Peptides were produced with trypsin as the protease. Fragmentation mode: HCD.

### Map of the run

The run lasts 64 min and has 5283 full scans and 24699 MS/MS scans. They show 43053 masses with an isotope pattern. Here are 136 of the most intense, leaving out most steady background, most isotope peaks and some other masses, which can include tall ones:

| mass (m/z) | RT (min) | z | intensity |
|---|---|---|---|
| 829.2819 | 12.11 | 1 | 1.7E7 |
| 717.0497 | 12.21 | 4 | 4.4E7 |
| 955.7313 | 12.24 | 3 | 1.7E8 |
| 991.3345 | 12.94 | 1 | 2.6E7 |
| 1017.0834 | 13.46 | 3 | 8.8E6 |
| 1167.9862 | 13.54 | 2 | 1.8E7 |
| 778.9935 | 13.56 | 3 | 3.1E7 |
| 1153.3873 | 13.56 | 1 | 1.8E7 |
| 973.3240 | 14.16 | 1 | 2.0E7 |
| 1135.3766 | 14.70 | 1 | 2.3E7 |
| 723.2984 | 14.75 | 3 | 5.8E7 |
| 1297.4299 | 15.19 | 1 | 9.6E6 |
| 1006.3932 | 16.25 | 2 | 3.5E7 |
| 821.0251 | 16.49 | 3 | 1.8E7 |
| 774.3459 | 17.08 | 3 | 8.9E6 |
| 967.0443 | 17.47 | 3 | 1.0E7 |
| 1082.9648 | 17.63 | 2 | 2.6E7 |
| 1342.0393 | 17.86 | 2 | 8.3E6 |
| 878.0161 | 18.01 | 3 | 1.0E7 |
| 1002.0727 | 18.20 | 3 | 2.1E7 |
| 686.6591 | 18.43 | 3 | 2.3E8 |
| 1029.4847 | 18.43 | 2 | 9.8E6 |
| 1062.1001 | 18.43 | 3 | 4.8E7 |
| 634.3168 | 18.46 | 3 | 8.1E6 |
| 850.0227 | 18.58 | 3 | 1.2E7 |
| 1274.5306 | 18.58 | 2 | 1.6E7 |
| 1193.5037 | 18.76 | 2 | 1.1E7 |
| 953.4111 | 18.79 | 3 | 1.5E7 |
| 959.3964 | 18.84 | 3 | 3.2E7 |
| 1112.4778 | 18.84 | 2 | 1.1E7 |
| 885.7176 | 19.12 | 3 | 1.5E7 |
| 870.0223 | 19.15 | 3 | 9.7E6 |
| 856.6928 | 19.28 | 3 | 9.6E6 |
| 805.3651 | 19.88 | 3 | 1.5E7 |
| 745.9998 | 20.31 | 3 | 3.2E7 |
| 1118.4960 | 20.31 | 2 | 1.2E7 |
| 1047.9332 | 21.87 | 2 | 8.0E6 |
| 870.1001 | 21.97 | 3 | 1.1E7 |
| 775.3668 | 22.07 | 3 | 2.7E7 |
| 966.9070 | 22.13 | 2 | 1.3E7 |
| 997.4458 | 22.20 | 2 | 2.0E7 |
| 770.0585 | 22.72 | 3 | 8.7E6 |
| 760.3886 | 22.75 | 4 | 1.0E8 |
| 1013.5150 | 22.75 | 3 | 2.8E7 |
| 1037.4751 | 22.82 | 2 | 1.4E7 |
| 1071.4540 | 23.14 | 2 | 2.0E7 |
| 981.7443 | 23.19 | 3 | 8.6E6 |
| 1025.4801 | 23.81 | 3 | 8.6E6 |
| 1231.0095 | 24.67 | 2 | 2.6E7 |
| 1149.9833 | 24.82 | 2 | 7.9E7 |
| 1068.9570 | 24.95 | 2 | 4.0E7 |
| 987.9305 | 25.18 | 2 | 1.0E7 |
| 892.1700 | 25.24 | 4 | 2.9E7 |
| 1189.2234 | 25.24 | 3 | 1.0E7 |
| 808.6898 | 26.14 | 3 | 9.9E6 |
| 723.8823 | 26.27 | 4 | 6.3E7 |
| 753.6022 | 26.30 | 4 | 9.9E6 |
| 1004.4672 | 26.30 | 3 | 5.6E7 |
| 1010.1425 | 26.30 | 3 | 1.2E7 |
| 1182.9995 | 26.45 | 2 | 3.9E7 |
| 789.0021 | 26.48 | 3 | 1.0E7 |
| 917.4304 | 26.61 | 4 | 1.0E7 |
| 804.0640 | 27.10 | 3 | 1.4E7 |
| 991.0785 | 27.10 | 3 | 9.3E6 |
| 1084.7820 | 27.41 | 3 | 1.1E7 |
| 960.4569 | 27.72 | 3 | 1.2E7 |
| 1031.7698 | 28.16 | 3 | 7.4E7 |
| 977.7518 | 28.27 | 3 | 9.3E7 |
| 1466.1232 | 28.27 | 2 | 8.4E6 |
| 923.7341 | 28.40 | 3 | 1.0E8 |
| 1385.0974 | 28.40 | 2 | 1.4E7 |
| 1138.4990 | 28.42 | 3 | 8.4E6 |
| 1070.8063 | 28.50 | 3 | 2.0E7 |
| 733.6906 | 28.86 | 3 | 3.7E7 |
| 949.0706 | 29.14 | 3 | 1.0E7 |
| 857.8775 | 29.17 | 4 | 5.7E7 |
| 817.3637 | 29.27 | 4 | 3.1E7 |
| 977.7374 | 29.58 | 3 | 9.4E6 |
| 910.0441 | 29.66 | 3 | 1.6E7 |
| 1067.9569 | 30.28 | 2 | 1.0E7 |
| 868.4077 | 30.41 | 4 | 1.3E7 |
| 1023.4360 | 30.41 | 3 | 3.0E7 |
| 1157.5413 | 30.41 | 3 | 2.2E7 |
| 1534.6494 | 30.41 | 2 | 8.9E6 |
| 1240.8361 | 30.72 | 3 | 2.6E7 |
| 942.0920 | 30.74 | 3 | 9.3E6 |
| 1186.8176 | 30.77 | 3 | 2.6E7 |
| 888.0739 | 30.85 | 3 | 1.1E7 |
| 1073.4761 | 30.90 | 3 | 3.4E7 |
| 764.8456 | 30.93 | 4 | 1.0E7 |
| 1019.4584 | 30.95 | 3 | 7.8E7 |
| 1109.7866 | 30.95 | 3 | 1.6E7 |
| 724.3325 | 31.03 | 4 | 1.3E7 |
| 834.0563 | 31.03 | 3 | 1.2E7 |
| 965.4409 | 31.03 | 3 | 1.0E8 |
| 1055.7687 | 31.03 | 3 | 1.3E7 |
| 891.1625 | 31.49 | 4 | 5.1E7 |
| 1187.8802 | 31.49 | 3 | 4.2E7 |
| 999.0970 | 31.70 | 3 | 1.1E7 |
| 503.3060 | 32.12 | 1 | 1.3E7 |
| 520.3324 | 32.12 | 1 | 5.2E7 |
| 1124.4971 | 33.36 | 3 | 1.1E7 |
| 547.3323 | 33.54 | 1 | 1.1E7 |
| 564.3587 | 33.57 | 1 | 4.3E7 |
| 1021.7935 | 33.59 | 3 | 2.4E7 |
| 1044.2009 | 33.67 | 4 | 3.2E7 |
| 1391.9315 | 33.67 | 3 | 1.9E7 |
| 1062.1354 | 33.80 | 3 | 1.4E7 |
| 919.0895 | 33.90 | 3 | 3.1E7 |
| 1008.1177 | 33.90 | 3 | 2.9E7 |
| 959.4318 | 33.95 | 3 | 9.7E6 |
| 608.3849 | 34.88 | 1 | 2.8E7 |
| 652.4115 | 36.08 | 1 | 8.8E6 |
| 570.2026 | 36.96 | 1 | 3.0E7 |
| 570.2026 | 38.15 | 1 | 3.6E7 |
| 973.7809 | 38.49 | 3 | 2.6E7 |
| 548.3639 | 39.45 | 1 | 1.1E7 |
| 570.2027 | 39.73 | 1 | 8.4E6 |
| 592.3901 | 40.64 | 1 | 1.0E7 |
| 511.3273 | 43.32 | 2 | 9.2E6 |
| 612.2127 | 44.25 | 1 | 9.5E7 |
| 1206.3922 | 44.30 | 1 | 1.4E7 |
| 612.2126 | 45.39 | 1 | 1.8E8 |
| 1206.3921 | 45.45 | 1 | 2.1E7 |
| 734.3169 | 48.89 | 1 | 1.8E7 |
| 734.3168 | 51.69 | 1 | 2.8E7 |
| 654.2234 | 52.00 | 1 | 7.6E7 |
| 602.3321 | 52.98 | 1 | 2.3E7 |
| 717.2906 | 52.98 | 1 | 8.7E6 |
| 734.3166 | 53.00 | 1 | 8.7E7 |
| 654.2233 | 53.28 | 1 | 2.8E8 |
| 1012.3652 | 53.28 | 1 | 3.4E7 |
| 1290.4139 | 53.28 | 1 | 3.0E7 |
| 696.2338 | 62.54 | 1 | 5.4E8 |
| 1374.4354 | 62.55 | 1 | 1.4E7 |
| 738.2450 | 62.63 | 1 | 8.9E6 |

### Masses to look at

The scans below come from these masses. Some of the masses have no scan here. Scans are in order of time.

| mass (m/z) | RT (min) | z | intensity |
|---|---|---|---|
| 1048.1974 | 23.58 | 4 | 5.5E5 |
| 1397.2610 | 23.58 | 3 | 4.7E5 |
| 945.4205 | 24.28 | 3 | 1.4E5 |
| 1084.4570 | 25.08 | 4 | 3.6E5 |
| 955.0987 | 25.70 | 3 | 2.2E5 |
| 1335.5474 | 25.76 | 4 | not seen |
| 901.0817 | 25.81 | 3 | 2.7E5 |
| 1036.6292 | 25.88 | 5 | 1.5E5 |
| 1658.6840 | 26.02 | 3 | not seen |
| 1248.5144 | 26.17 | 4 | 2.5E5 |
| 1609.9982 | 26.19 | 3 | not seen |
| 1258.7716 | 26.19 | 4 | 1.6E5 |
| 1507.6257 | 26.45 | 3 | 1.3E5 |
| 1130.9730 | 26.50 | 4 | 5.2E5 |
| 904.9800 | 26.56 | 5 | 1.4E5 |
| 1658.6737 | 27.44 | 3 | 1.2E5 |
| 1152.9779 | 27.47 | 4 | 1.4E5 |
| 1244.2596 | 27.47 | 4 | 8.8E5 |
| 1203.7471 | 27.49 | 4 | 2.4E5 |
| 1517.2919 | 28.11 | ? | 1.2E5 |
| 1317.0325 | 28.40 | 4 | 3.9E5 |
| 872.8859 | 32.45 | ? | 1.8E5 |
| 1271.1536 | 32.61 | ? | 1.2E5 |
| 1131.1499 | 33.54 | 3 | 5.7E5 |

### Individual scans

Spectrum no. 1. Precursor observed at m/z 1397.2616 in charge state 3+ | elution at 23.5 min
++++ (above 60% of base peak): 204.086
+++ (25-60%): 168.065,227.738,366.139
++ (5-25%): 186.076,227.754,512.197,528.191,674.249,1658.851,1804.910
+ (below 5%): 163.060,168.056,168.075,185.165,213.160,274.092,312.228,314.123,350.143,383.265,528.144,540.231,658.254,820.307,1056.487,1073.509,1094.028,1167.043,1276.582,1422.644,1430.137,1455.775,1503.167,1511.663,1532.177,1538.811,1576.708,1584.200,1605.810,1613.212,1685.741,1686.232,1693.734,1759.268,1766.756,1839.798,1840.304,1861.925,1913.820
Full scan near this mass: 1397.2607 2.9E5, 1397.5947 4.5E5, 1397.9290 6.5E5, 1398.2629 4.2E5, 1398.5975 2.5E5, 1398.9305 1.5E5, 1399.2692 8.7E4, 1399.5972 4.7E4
Possible peptides: {"VLVAPPSEEANTTK, glycosylated (about 2733 Da of glycan, composition uncertain), taking the precursor as the M+1 isotope peak": "good"}
Labelled peaks:
- 204.086: HexNAc
- 366.139: HexHexNAc
- 168.065: HexNAc-2H2O
- 186.076: HexNAc-H2O
- 512.197: HexHexNAcFuc
- 528.191: Hex2HexNAc
- 1658.851: Y1
- 1804.910: Y1+Fuc
- 1455.775: Y0
- 1073.509: y10
- 1056.487: y10-NH3
- 213.160: b2
- 540.231: int(PPSEE)
- 274.092: NeuAc-H2O
- 383.265: b4
- 185.165: a2
- 1861.925: Y2
- 312.228: b3

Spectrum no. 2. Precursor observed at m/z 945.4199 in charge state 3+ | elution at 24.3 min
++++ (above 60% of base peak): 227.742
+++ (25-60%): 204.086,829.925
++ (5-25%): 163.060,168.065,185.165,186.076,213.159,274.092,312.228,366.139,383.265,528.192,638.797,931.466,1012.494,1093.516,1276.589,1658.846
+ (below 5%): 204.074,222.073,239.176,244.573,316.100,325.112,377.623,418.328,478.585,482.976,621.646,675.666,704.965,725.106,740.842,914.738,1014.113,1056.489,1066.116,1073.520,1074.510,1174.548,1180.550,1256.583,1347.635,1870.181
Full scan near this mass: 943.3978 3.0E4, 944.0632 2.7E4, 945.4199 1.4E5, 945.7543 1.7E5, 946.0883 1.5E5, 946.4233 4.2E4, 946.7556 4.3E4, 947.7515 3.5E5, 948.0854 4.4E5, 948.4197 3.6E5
Possible peptides: {"VLVAPPSEEAN[Glycan:HexNAc2Hex6]TTK": "good"}
Labelled peaks:
- 204.086: HexNAc
- 829.925: Y1 2+
- 366.139: HexHexNAc
- 168.065: HexNAc-2H2O
- 213.159: b2
- 186.076: HexNAc-H2O
- 312.228: b3
- 931.466: Y2 2+
- 1093.516: Y4 2+
- 1658.846: Y1
- 1012.494: Y3 2+
- 528.192: Hex2HexNAc
- 383.265: b4
- 185.165: a2
- 1174.548: Y5 2+
- 1073.520: y10
- 1056.489: y10-NH3

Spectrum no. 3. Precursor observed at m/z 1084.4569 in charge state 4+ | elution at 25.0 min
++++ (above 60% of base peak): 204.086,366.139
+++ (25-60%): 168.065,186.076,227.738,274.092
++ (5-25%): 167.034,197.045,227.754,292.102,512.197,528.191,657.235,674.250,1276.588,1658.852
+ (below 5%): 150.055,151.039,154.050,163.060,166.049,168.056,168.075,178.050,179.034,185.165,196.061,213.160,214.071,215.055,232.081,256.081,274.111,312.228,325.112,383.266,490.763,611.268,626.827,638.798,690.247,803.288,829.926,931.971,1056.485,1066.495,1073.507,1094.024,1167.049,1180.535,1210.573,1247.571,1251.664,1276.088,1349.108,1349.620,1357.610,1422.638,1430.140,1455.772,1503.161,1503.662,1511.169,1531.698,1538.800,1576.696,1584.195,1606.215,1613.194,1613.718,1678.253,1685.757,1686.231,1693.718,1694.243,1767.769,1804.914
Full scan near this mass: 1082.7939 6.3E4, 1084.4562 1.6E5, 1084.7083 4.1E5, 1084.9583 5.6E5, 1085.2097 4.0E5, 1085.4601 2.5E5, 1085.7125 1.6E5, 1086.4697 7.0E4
Possible peptides: {"VLVAPPSEEAN[Glycan:HexNAc5Hex7Fuc1NeuAc2]TTK with an M+1 precursor": "good"}
Labelled peaks:
- 204.086: HexNAc
- 366.139: HexHexNAc
- 168.065: HexNAc-2H2O
- 274.092: NeuAc-H2O
- 186.076: HexNAc-H2O
- 292.102: NeuAc
- 528.191: Hex2HexNAc
- 512.197: HexHexNAcFuc
- 1658.852: Y1
- 657.235: HexHexNAcNeuAc
- 1804.914: Y1+Fuc
- 829.926: Y1 2+
- 213.160: b2
- 312.228: b3
- 1455.772: Y0
- 1073.507: y10
- 1056.485: y10-NH3
- 185.165: a2
- 383.266: b4
- 611.268: int(PPSEEA)

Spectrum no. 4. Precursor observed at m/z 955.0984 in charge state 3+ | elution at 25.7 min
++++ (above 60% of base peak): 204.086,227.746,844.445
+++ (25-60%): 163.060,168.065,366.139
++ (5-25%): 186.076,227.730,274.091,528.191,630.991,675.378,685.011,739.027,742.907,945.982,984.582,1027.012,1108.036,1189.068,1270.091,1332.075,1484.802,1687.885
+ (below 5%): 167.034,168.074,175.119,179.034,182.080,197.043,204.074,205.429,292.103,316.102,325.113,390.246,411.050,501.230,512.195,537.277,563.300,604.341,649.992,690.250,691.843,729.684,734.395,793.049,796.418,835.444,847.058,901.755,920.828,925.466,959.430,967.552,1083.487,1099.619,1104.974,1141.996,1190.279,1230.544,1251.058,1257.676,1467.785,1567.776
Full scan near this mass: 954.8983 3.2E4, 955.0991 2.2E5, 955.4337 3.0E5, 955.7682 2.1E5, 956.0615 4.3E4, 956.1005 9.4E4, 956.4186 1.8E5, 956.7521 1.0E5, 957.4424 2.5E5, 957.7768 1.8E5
Possible peptides: {"LNGTDPIVAVDSKR carrying about 1378 Da of N-glycan of unsettled composition": "good"}
Labelled peaks:
- 204.086: HexNAc
- 844.445: Y1 2+
- 168.065: HexNAc-2H2O
- 366.139: HexHexNAc
- 186.076: HexNAc-H2O
- 984.582: y9
- 945.982: Y2 2+
- 1687.885: Y1
- 1189.068: Y5 2+
- 1108.036: Y4 2+
- 1027.012: Y3 2+
- 685.011: Y3 3+
- 1484.802: Y0
- 630.991: Y2 3+
- 742.907: Y0 2+
- 528.191: Hex2HexNAc
- 739.027: Y4 3+
- 675.378: y6
- 175.119: y1
- 563.300: Y1 3+
- 793.049: Y5 3+
- 604.341: y5
- 390.246: y3
- 1257.676: y12
- 1099.619: y10
- 967.552: y9-NH3
- 501.230: b5

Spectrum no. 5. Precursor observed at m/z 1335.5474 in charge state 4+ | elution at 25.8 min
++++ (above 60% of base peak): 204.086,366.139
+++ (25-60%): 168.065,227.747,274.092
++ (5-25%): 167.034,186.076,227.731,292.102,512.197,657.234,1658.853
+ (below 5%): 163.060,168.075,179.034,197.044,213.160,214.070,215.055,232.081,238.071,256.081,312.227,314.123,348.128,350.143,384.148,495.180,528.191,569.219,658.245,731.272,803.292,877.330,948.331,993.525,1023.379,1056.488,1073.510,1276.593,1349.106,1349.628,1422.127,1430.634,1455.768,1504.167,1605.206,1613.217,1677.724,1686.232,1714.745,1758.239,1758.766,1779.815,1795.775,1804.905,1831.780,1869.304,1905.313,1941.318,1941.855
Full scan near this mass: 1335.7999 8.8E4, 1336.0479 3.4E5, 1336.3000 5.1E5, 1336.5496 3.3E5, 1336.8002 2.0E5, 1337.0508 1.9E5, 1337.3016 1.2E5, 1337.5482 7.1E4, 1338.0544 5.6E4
Possible peptides: {"VLVAPPSEEANTTK with an N-glycan of about 3883 Da, composition not settled": "good"}
Labelled peaks:
- 204.086: HexNAc
- 366.139: HexHexNAc
- 168.065: HexNAc-2H2O
- 274.092: NeuAc-H2O
- 186.076: HexNAc-H2O
- 512.197: HexHexNAcFuc
- 292.102: NeuAc
- 657.234: HexHexNAcNeuAc
- 1658.853: Y1
- 1804.905: Y1+Fuc
- 1455.768: Y0
- 528.191: Hex2HexNAc
- 1073.510: y10
- 1056.488: y10-NH3
- 213.160: b2
- 993.525: b10
- 312.227: b3

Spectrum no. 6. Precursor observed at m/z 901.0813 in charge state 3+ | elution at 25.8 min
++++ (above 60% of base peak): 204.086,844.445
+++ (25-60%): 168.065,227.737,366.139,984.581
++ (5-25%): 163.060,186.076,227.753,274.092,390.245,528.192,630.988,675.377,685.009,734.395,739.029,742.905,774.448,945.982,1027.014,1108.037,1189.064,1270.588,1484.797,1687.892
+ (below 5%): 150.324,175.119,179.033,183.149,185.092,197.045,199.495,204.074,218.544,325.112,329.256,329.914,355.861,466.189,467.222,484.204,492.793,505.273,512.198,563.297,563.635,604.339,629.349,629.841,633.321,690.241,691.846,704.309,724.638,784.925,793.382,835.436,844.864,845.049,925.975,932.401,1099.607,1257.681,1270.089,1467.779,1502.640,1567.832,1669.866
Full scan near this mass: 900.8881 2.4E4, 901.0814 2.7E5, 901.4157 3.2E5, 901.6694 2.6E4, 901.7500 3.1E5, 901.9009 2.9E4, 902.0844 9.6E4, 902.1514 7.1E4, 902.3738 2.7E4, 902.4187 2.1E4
Possible peptides: {"LNGTDPIVAVDSKR, glycosylated (about 1216 Da of glycan, composition uncertain)": "good"}
Labelled peaks:
- 204.086: HexNAc
- 844.445: Y1 2+
- 168.065: HexNAc-2H2O
- 366.139: HexHexNAc
- 984.581: y9
- 186.076: HexNAc-H2O
- 945.982: Y2 2+
- 742.905: Y0 2+
- 1108.037: Y4 2+
- 1027.014: Y3 2+
- 739.029: Y4 3+
- 1687.892: Y1
- 1484.797: Y0
- 685.009: Y3 3+
- 630.988: Y2 3+
- 675.377: y6
- 390.245: y3
- 774.448: y7
- 528.192: Hex2HexNAc
- 1189.064: Y5 2+
- 563.635: Y1 3+ iso1
- 1257.681: y12
- 175.119: y1
- 484.204: b5-NH3
- 492.793: y9 2+
- 1099.607: y10
- 563.297: Y1 3+
- 505.273: y4
- 629.349: y12 2+
- 604.339: y5

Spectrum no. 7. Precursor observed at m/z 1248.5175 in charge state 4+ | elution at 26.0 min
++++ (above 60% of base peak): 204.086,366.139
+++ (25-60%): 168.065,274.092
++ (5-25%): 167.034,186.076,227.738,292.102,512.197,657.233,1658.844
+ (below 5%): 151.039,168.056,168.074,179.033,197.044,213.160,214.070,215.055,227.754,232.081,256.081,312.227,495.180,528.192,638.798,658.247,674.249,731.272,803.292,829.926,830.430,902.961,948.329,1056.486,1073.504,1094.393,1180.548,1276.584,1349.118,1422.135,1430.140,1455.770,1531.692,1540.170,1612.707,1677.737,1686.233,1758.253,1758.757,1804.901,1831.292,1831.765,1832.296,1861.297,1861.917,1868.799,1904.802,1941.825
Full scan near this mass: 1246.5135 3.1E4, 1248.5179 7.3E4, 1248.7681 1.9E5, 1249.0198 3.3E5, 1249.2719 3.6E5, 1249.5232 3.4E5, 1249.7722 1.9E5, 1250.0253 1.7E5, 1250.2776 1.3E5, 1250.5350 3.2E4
Possible peptides: {"VLVAPPSEEAN[Glycan:HexNAc6Hex8Fuc1NeuAc3]TTK with an M+1 precursor": "good"}
Labelled peaks:
- 204.086: HexNAc
- 366.139: HexHexNAc
- 168.065: HexNAc-2H2O
- 274.092: NeuAc-H2O
- 512.197: HexHexNAcFuc
- 186.076: HexNAc-H2O
- 292.102: NeuAc
- 657.233: HexHexNAcNeuAc
- 1658.844: Y1
- 528.192: Hex2HexNAc
- 1804.901: Y1+Fuc
- 1455.770: Y0
- 1073.504: y10
- 830.430: Y1 2+ iso1
- 1056.486: y10-NH3
- 312.227: b3
- 829.926: Y1 2+
- 902.961: Y1+Fuc 2+
- 1861.917: Y2
- 213.160: b2

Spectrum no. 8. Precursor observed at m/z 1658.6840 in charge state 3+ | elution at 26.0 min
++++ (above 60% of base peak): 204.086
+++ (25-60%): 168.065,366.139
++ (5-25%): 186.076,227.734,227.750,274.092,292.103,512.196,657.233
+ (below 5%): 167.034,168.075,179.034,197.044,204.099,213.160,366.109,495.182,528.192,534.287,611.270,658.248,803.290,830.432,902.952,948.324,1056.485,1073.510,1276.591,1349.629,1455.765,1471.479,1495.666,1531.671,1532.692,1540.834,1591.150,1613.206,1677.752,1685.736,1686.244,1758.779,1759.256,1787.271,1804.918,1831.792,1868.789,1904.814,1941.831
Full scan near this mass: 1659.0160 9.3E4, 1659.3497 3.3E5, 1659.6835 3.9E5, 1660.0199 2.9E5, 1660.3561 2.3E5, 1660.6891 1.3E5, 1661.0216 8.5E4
Possible peptides: {"VLVAPPSEEANTTK with an N-glycan of about 3518 Da, composition not settled": "good"}
Labelled peaks:
- 204.086: HexNAc
- 366.139: HexHexNAc
- 168.065: HexNAc-2H2O
- 512.196: HexHexNAcFuc
- 186.076: HexNAc-H2O
- 274.092: NeuAc-H2O
- 292.103: NeuAc
- 657.233: HexHexNAcNeuAc
- 1804.918: Y1+Fuc
- 1455.765: Y0
- 1073.510: y10
- 1056.485: y10-NH3
- 528.192: Hex2HexNAc
- 902.952: Y1+Fuc 2+
- 213.160: b2
- 611.270: int(PPSEEA)
- 534.287: y5

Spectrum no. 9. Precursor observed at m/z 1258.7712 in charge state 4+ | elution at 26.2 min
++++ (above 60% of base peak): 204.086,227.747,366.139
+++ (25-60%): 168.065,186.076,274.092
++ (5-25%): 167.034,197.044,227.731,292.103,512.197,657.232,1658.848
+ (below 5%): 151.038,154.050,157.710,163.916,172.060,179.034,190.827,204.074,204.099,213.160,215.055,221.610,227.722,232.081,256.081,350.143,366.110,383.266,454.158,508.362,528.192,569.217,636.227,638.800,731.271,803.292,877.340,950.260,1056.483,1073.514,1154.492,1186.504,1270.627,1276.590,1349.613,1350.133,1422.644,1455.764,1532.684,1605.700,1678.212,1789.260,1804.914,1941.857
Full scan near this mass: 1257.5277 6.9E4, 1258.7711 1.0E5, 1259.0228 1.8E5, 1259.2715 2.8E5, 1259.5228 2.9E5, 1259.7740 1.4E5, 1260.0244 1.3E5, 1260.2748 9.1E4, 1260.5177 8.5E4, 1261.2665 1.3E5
Possible peptides: no peptide assigned

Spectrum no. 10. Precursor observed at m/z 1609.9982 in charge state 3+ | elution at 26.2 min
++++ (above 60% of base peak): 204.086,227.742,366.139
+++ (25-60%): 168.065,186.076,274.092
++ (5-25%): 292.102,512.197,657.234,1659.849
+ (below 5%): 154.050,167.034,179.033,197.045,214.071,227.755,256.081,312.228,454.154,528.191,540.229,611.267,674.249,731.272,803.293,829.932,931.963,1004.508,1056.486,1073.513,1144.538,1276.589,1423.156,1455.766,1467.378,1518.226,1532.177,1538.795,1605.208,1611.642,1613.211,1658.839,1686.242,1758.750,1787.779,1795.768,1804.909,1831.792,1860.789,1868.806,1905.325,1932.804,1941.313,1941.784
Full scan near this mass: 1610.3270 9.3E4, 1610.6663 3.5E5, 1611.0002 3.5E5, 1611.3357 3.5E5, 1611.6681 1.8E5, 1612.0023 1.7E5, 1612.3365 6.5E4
Possible peptides: none found

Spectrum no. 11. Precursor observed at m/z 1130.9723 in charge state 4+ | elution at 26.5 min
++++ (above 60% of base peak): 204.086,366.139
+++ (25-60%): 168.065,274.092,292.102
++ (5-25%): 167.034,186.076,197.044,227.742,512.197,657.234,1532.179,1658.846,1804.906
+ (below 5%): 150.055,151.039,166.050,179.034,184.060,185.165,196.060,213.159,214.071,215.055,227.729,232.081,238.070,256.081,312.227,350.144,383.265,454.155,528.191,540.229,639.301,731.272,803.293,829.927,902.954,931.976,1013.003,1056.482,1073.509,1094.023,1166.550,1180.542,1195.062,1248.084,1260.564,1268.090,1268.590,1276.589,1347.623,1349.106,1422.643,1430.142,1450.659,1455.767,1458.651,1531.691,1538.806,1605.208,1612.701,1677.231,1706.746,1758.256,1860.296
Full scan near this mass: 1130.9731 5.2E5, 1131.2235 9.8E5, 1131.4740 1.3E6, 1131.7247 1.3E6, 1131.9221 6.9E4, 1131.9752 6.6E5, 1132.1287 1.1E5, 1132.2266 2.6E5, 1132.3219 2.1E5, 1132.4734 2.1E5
Possible peptides: {"VLVAPPSEEANTTK with an N-glycan of about 3065 Da, composition not settled": "good"}
Labelled peaks:
- 204.086: HexNAc
- 366.139: HexHexNAc
- 274.092: NeuAc-H2O
- 168.065: HexNAc-2H2O
- 292.102: NeuAc
- 186.076: HexNAc-H2O
- 657.234: HexHexNAcNeuAc
- 512.197: HexHexNAcFuc
- 1658.846: Y1
- 1804.906: Y1+Fuc
- 528.191: Hex2HexNAc
- 1455.767: Y0
- 213.159: b2
- 1073.509: y10
- 829.927: Y1 2+
- 1056.482: y10-NH3
- 312.227: b3
- 185.165: a2
- 540.229: int(PPSEE)
- 383.265: b4
- 902.954: Y1+Fuc 2+

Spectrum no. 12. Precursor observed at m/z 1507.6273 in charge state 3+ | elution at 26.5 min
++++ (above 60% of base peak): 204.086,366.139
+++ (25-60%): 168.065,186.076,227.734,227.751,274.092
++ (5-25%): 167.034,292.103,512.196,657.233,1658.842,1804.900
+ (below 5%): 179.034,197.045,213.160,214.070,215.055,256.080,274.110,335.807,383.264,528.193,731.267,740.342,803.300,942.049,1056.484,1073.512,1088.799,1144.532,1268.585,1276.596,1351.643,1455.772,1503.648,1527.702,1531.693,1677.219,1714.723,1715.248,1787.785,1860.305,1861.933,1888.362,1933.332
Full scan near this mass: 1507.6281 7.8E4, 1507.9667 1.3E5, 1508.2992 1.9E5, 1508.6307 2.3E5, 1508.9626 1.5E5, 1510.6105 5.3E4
Possible peptides: {"VLVAPPSEEANTTK carrying about 3065 Da of N-glycan of unsettled composition": "good"}
Labelled peaks:
- 204.086: HexNAc
- 366.139: HexHexNAc
- 274.092: NeuAc-H2O
- 168.065: HexNAc-2H2O
- 186.076: HexNAc-H2O
- 657.233: HexHexNAcNeuAc
- 292.103: NeuAc
- 512.196: HexHexNAcFuc
- 1658.842: Y1
- 1804.900: Y1+Fuc
- 1455.772: Y0
- 528.193: Hex2HexNAc
- 1073.512: y10
- 1861.933: Y2
- 383.264: b4
- 1056.484: y10-NH3
- 1144.532: y11
- 213.160: b2

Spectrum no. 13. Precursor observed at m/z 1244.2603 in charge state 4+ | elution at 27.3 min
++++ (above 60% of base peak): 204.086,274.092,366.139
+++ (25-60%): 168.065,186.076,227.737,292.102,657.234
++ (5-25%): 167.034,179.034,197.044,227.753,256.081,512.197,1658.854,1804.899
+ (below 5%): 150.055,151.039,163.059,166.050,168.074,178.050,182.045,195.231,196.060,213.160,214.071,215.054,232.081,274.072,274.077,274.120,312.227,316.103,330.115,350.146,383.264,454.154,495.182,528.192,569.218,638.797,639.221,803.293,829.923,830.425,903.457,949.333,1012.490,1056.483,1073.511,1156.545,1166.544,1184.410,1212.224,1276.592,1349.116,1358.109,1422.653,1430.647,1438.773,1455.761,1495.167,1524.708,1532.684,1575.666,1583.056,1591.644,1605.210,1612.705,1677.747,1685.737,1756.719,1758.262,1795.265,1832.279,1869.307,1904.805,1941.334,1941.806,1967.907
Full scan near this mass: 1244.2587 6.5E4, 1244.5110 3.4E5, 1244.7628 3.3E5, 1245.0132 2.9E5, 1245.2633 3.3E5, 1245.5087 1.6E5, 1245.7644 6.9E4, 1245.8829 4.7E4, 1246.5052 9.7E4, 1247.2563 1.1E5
Possible peptides: {"VLVAPPSEEANTTK with an N-glycan of about 3518 Da, composition not settled": "good"}
Labelled peaks:
- 204.086: HexNAc
- 274.092: NeuAc-H2O
- 366.139: HexHexNAc
- 168.065: HexNAc-2H2O
- 657.234: HexHexNAcNeuAc
- 292.102: NeuAc
- 186.076: HexNAc-H2O
- 1658.854: Y1
- 512.197: HexHexNAcFuc
- 1804.899: Y1+Fuc
- 528.192: Hex2HexNAc
- 1455.761: Y0
- 1056.483: y10-NH3
- 830.425: Y1 2+ iso1
- 213.160: b2
- 1073.511: y10
- 312.227: b3
- 829.923: Y1 2+
- 1012.490: Y3 2+
- 383.264: b4

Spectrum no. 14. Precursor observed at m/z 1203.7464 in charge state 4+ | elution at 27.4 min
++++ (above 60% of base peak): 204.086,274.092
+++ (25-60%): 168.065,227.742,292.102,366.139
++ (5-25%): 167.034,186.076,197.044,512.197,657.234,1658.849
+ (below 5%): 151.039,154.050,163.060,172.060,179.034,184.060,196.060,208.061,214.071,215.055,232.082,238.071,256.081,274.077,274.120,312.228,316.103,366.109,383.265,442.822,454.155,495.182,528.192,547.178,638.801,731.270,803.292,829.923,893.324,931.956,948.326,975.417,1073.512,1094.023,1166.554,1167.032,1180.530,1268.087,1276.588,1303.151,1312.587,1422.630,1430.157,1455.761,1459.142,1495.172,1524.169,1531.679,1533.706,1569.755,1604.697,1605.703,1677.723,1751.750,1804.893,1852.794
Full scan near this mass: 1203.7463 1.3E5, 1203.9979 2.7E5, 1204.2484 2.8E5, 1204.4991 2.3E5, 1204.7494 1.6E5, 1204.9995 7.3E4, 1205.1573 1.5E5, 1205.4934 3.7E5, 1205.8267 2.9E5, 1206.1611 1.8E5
Possible peptides: no confident match

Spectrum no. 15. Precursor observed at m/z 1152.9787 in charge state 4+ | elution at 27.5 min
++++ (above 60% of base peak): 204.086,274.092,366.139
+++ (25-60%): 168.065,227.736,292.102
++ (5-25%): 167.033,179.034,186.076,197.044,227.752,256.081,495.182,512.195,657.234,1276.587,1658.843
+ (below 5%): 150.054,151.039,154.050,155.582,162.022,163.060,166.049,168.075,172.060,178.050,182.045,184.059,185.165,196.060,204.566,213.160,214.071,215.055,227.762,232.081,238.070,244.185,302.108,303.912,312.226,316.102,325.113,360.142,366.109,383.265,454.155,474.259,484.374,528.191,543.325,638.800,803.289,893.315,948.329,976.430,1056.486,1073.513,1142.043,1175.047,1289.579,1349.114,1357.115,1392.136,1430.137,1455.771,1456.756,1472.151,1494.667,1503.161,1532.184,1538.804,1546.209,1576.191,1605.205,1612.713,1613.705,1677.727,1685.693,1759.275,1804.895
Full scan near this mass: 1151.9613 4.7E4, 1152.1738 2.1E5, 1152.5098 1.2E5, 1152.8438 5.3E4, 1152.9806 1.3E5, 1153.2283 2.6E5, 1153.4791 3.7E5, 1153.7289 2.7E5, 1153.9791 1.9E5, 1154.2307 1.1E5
Possible peptides: {"VLVAPPSEEANTTK plus an N-glycan near 3153 Da; its composition is open": "good"}
Labelled peaks:
- 204.086: HexNAc
- 274.092: NeuAc-H2O
- 366.139: HexHexNAc
- 168.065: HexNAc-2H2O
- 292.102: NeuAc
- 186.076: HexNAc-H2O
- 657.234: HexHexNAcNeuAc
- 512.195: HexHexNAcFuc
- 1658.843: Y1
- 528.191: Hex2HexNAc
- 1804.895: Y1+Fuc
- 1455.771: Y0
- 1056.486: y10-NH3
- 1073.513: y10
- 312.226: b3
- 383.265: b4
- 213.160: b2
- 185.165: a2

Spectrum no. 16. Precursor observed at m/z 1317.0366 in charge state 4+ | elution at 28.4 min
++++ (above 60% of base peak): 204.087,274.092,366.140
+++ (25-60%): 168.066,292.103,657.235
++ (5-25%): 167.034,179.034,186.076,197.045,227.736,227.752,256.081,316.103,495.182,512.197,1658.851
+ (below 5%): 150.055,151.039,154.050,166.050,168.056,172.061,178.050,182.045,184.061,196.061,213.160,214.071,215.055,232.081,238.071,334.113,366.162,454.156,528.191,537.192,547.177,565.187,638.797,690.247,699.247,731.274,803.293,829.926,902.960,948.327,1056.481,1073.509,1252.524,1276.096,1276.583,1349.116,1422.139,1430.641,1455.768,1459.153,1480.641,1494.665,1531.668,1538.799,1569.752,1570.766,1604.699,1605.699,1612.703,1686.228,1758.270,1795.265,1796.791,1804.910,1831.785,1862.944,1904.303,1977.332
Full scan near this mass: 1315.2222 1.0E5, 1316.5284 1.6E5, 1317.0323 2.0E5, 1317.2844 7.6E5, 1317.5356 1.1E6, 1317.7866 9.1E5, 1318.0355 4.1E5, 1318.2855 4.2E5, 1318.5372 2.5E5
Possible peptides: no peptide assigned

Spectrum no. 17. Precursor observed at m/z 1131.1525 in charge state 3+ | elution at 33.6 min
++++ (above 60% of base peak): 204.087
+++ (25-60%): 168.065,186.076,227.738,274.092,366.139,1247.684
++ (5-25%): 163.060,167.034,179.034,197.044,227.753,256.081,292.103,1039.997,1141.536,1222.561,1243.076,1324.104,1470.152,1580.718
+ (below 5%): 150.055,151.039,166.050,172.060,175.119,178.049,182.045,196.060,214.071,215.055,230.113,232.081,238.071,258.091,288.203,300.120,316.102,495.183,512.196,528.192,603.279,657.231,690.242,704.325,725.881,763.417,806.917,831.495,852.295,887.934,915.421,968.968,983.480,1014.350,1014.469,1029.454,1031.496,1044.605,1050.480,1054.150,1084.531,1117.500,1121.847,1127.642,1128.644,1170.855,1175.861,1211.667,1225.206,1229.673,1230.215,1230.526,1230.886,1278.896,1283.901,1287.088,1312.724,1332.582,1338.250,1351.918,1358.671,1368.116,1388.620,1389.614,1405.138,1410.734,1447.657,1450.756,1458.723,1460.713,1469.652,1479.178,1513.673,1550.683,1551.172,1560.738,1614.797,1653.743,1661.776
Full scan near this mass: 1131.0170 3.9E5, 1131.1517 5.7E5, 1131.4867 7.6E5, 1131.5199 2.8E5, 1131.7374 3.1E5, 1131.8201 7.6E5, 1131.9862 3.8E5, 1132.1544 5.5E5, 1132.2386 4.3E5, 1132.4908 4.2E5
Possible peptides: unknown

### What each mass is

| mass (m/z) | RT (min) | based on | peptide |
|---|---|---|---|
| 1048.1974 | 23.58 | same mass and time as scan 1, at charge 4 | VLVAPPSEEANTTK with an N-glycan of about 2733 Da, composition not settled, taking the precursor as the M+1 isotope peak |
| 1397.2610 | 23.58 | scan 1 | VLVAPPSEEANTTK carrying about 2733 Da of N-glycan of unsettled composition, taking the precursor as the M+1 isotope peak |
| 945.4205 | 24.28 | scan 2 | VLVAPPSEEAN[Glycan:HexNAc2Hex6]TTK |
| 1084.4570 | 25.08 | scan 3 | VLVAPPSEEAN[Glycan:HexNAc5Hex7Fuc1NeuAc2]TTK with an M+1 precursor |
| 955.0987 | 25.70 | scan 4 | LNGTDPIVAVDSKR plus an N-glycan near 1378 Da; its composition is open |
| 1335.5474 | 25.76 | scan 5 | VLVAPPSEEANTTK, glycosylated (about 3883 Da of glycan, composition uncertain) |
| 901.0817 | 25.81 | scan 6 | LNGTDPIVAVDSKR plus an N-glycan near 1216 Da; its composition is open |
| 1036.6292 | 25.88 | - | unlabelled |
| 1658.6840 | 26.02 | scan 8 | VLVAPPSEEANTTK, glycosylated (about 3518 Da of glycan, composition uncertain) |
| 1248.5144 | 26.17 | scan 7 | VLVAPPSEEAN[Glycan:HexNAc6Hex8Fuc1NeuAc3]TTK with an M+1 precursor |
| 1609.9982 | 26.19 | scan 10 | unlabelled |
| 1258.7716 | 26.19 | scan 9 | unlabelled |
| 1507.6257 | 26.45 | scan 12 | VLVAPPSEEANTTK plus an N-glycan near 3065 Da; its composition is open |
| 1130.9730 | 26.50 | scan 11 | VLVAPPSEEANTTK, glycosylated (about 3065 Da of glycan, composition uncertain) |
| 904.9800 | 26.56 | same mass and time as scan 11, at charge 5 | VLVAPPSEEANTTK carrying about 3065 Da of N-glycan of unsettled composition |
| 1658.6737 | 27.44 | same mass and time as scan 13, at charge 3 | VLVAPPSEEANTTK plus an N-glycan near 3518 Da; its composition is open |
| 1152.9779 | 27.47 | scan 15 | VLVAPPSEEANTTK plus an N-glycan near 3153 Da; its composition is open |
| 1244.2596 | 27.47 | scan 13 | VLVAPPSEEANTTK with an N-glycan of about 3518 Da, composition not settled |
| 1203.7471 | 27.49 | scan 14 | unlabelled |
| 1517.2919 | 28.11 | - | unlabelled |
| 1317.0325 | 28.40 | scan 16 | unlabelled |
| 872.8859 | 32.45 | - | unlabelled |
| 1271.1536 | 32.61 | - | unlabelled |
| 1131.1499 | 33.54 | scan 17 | unlabelled |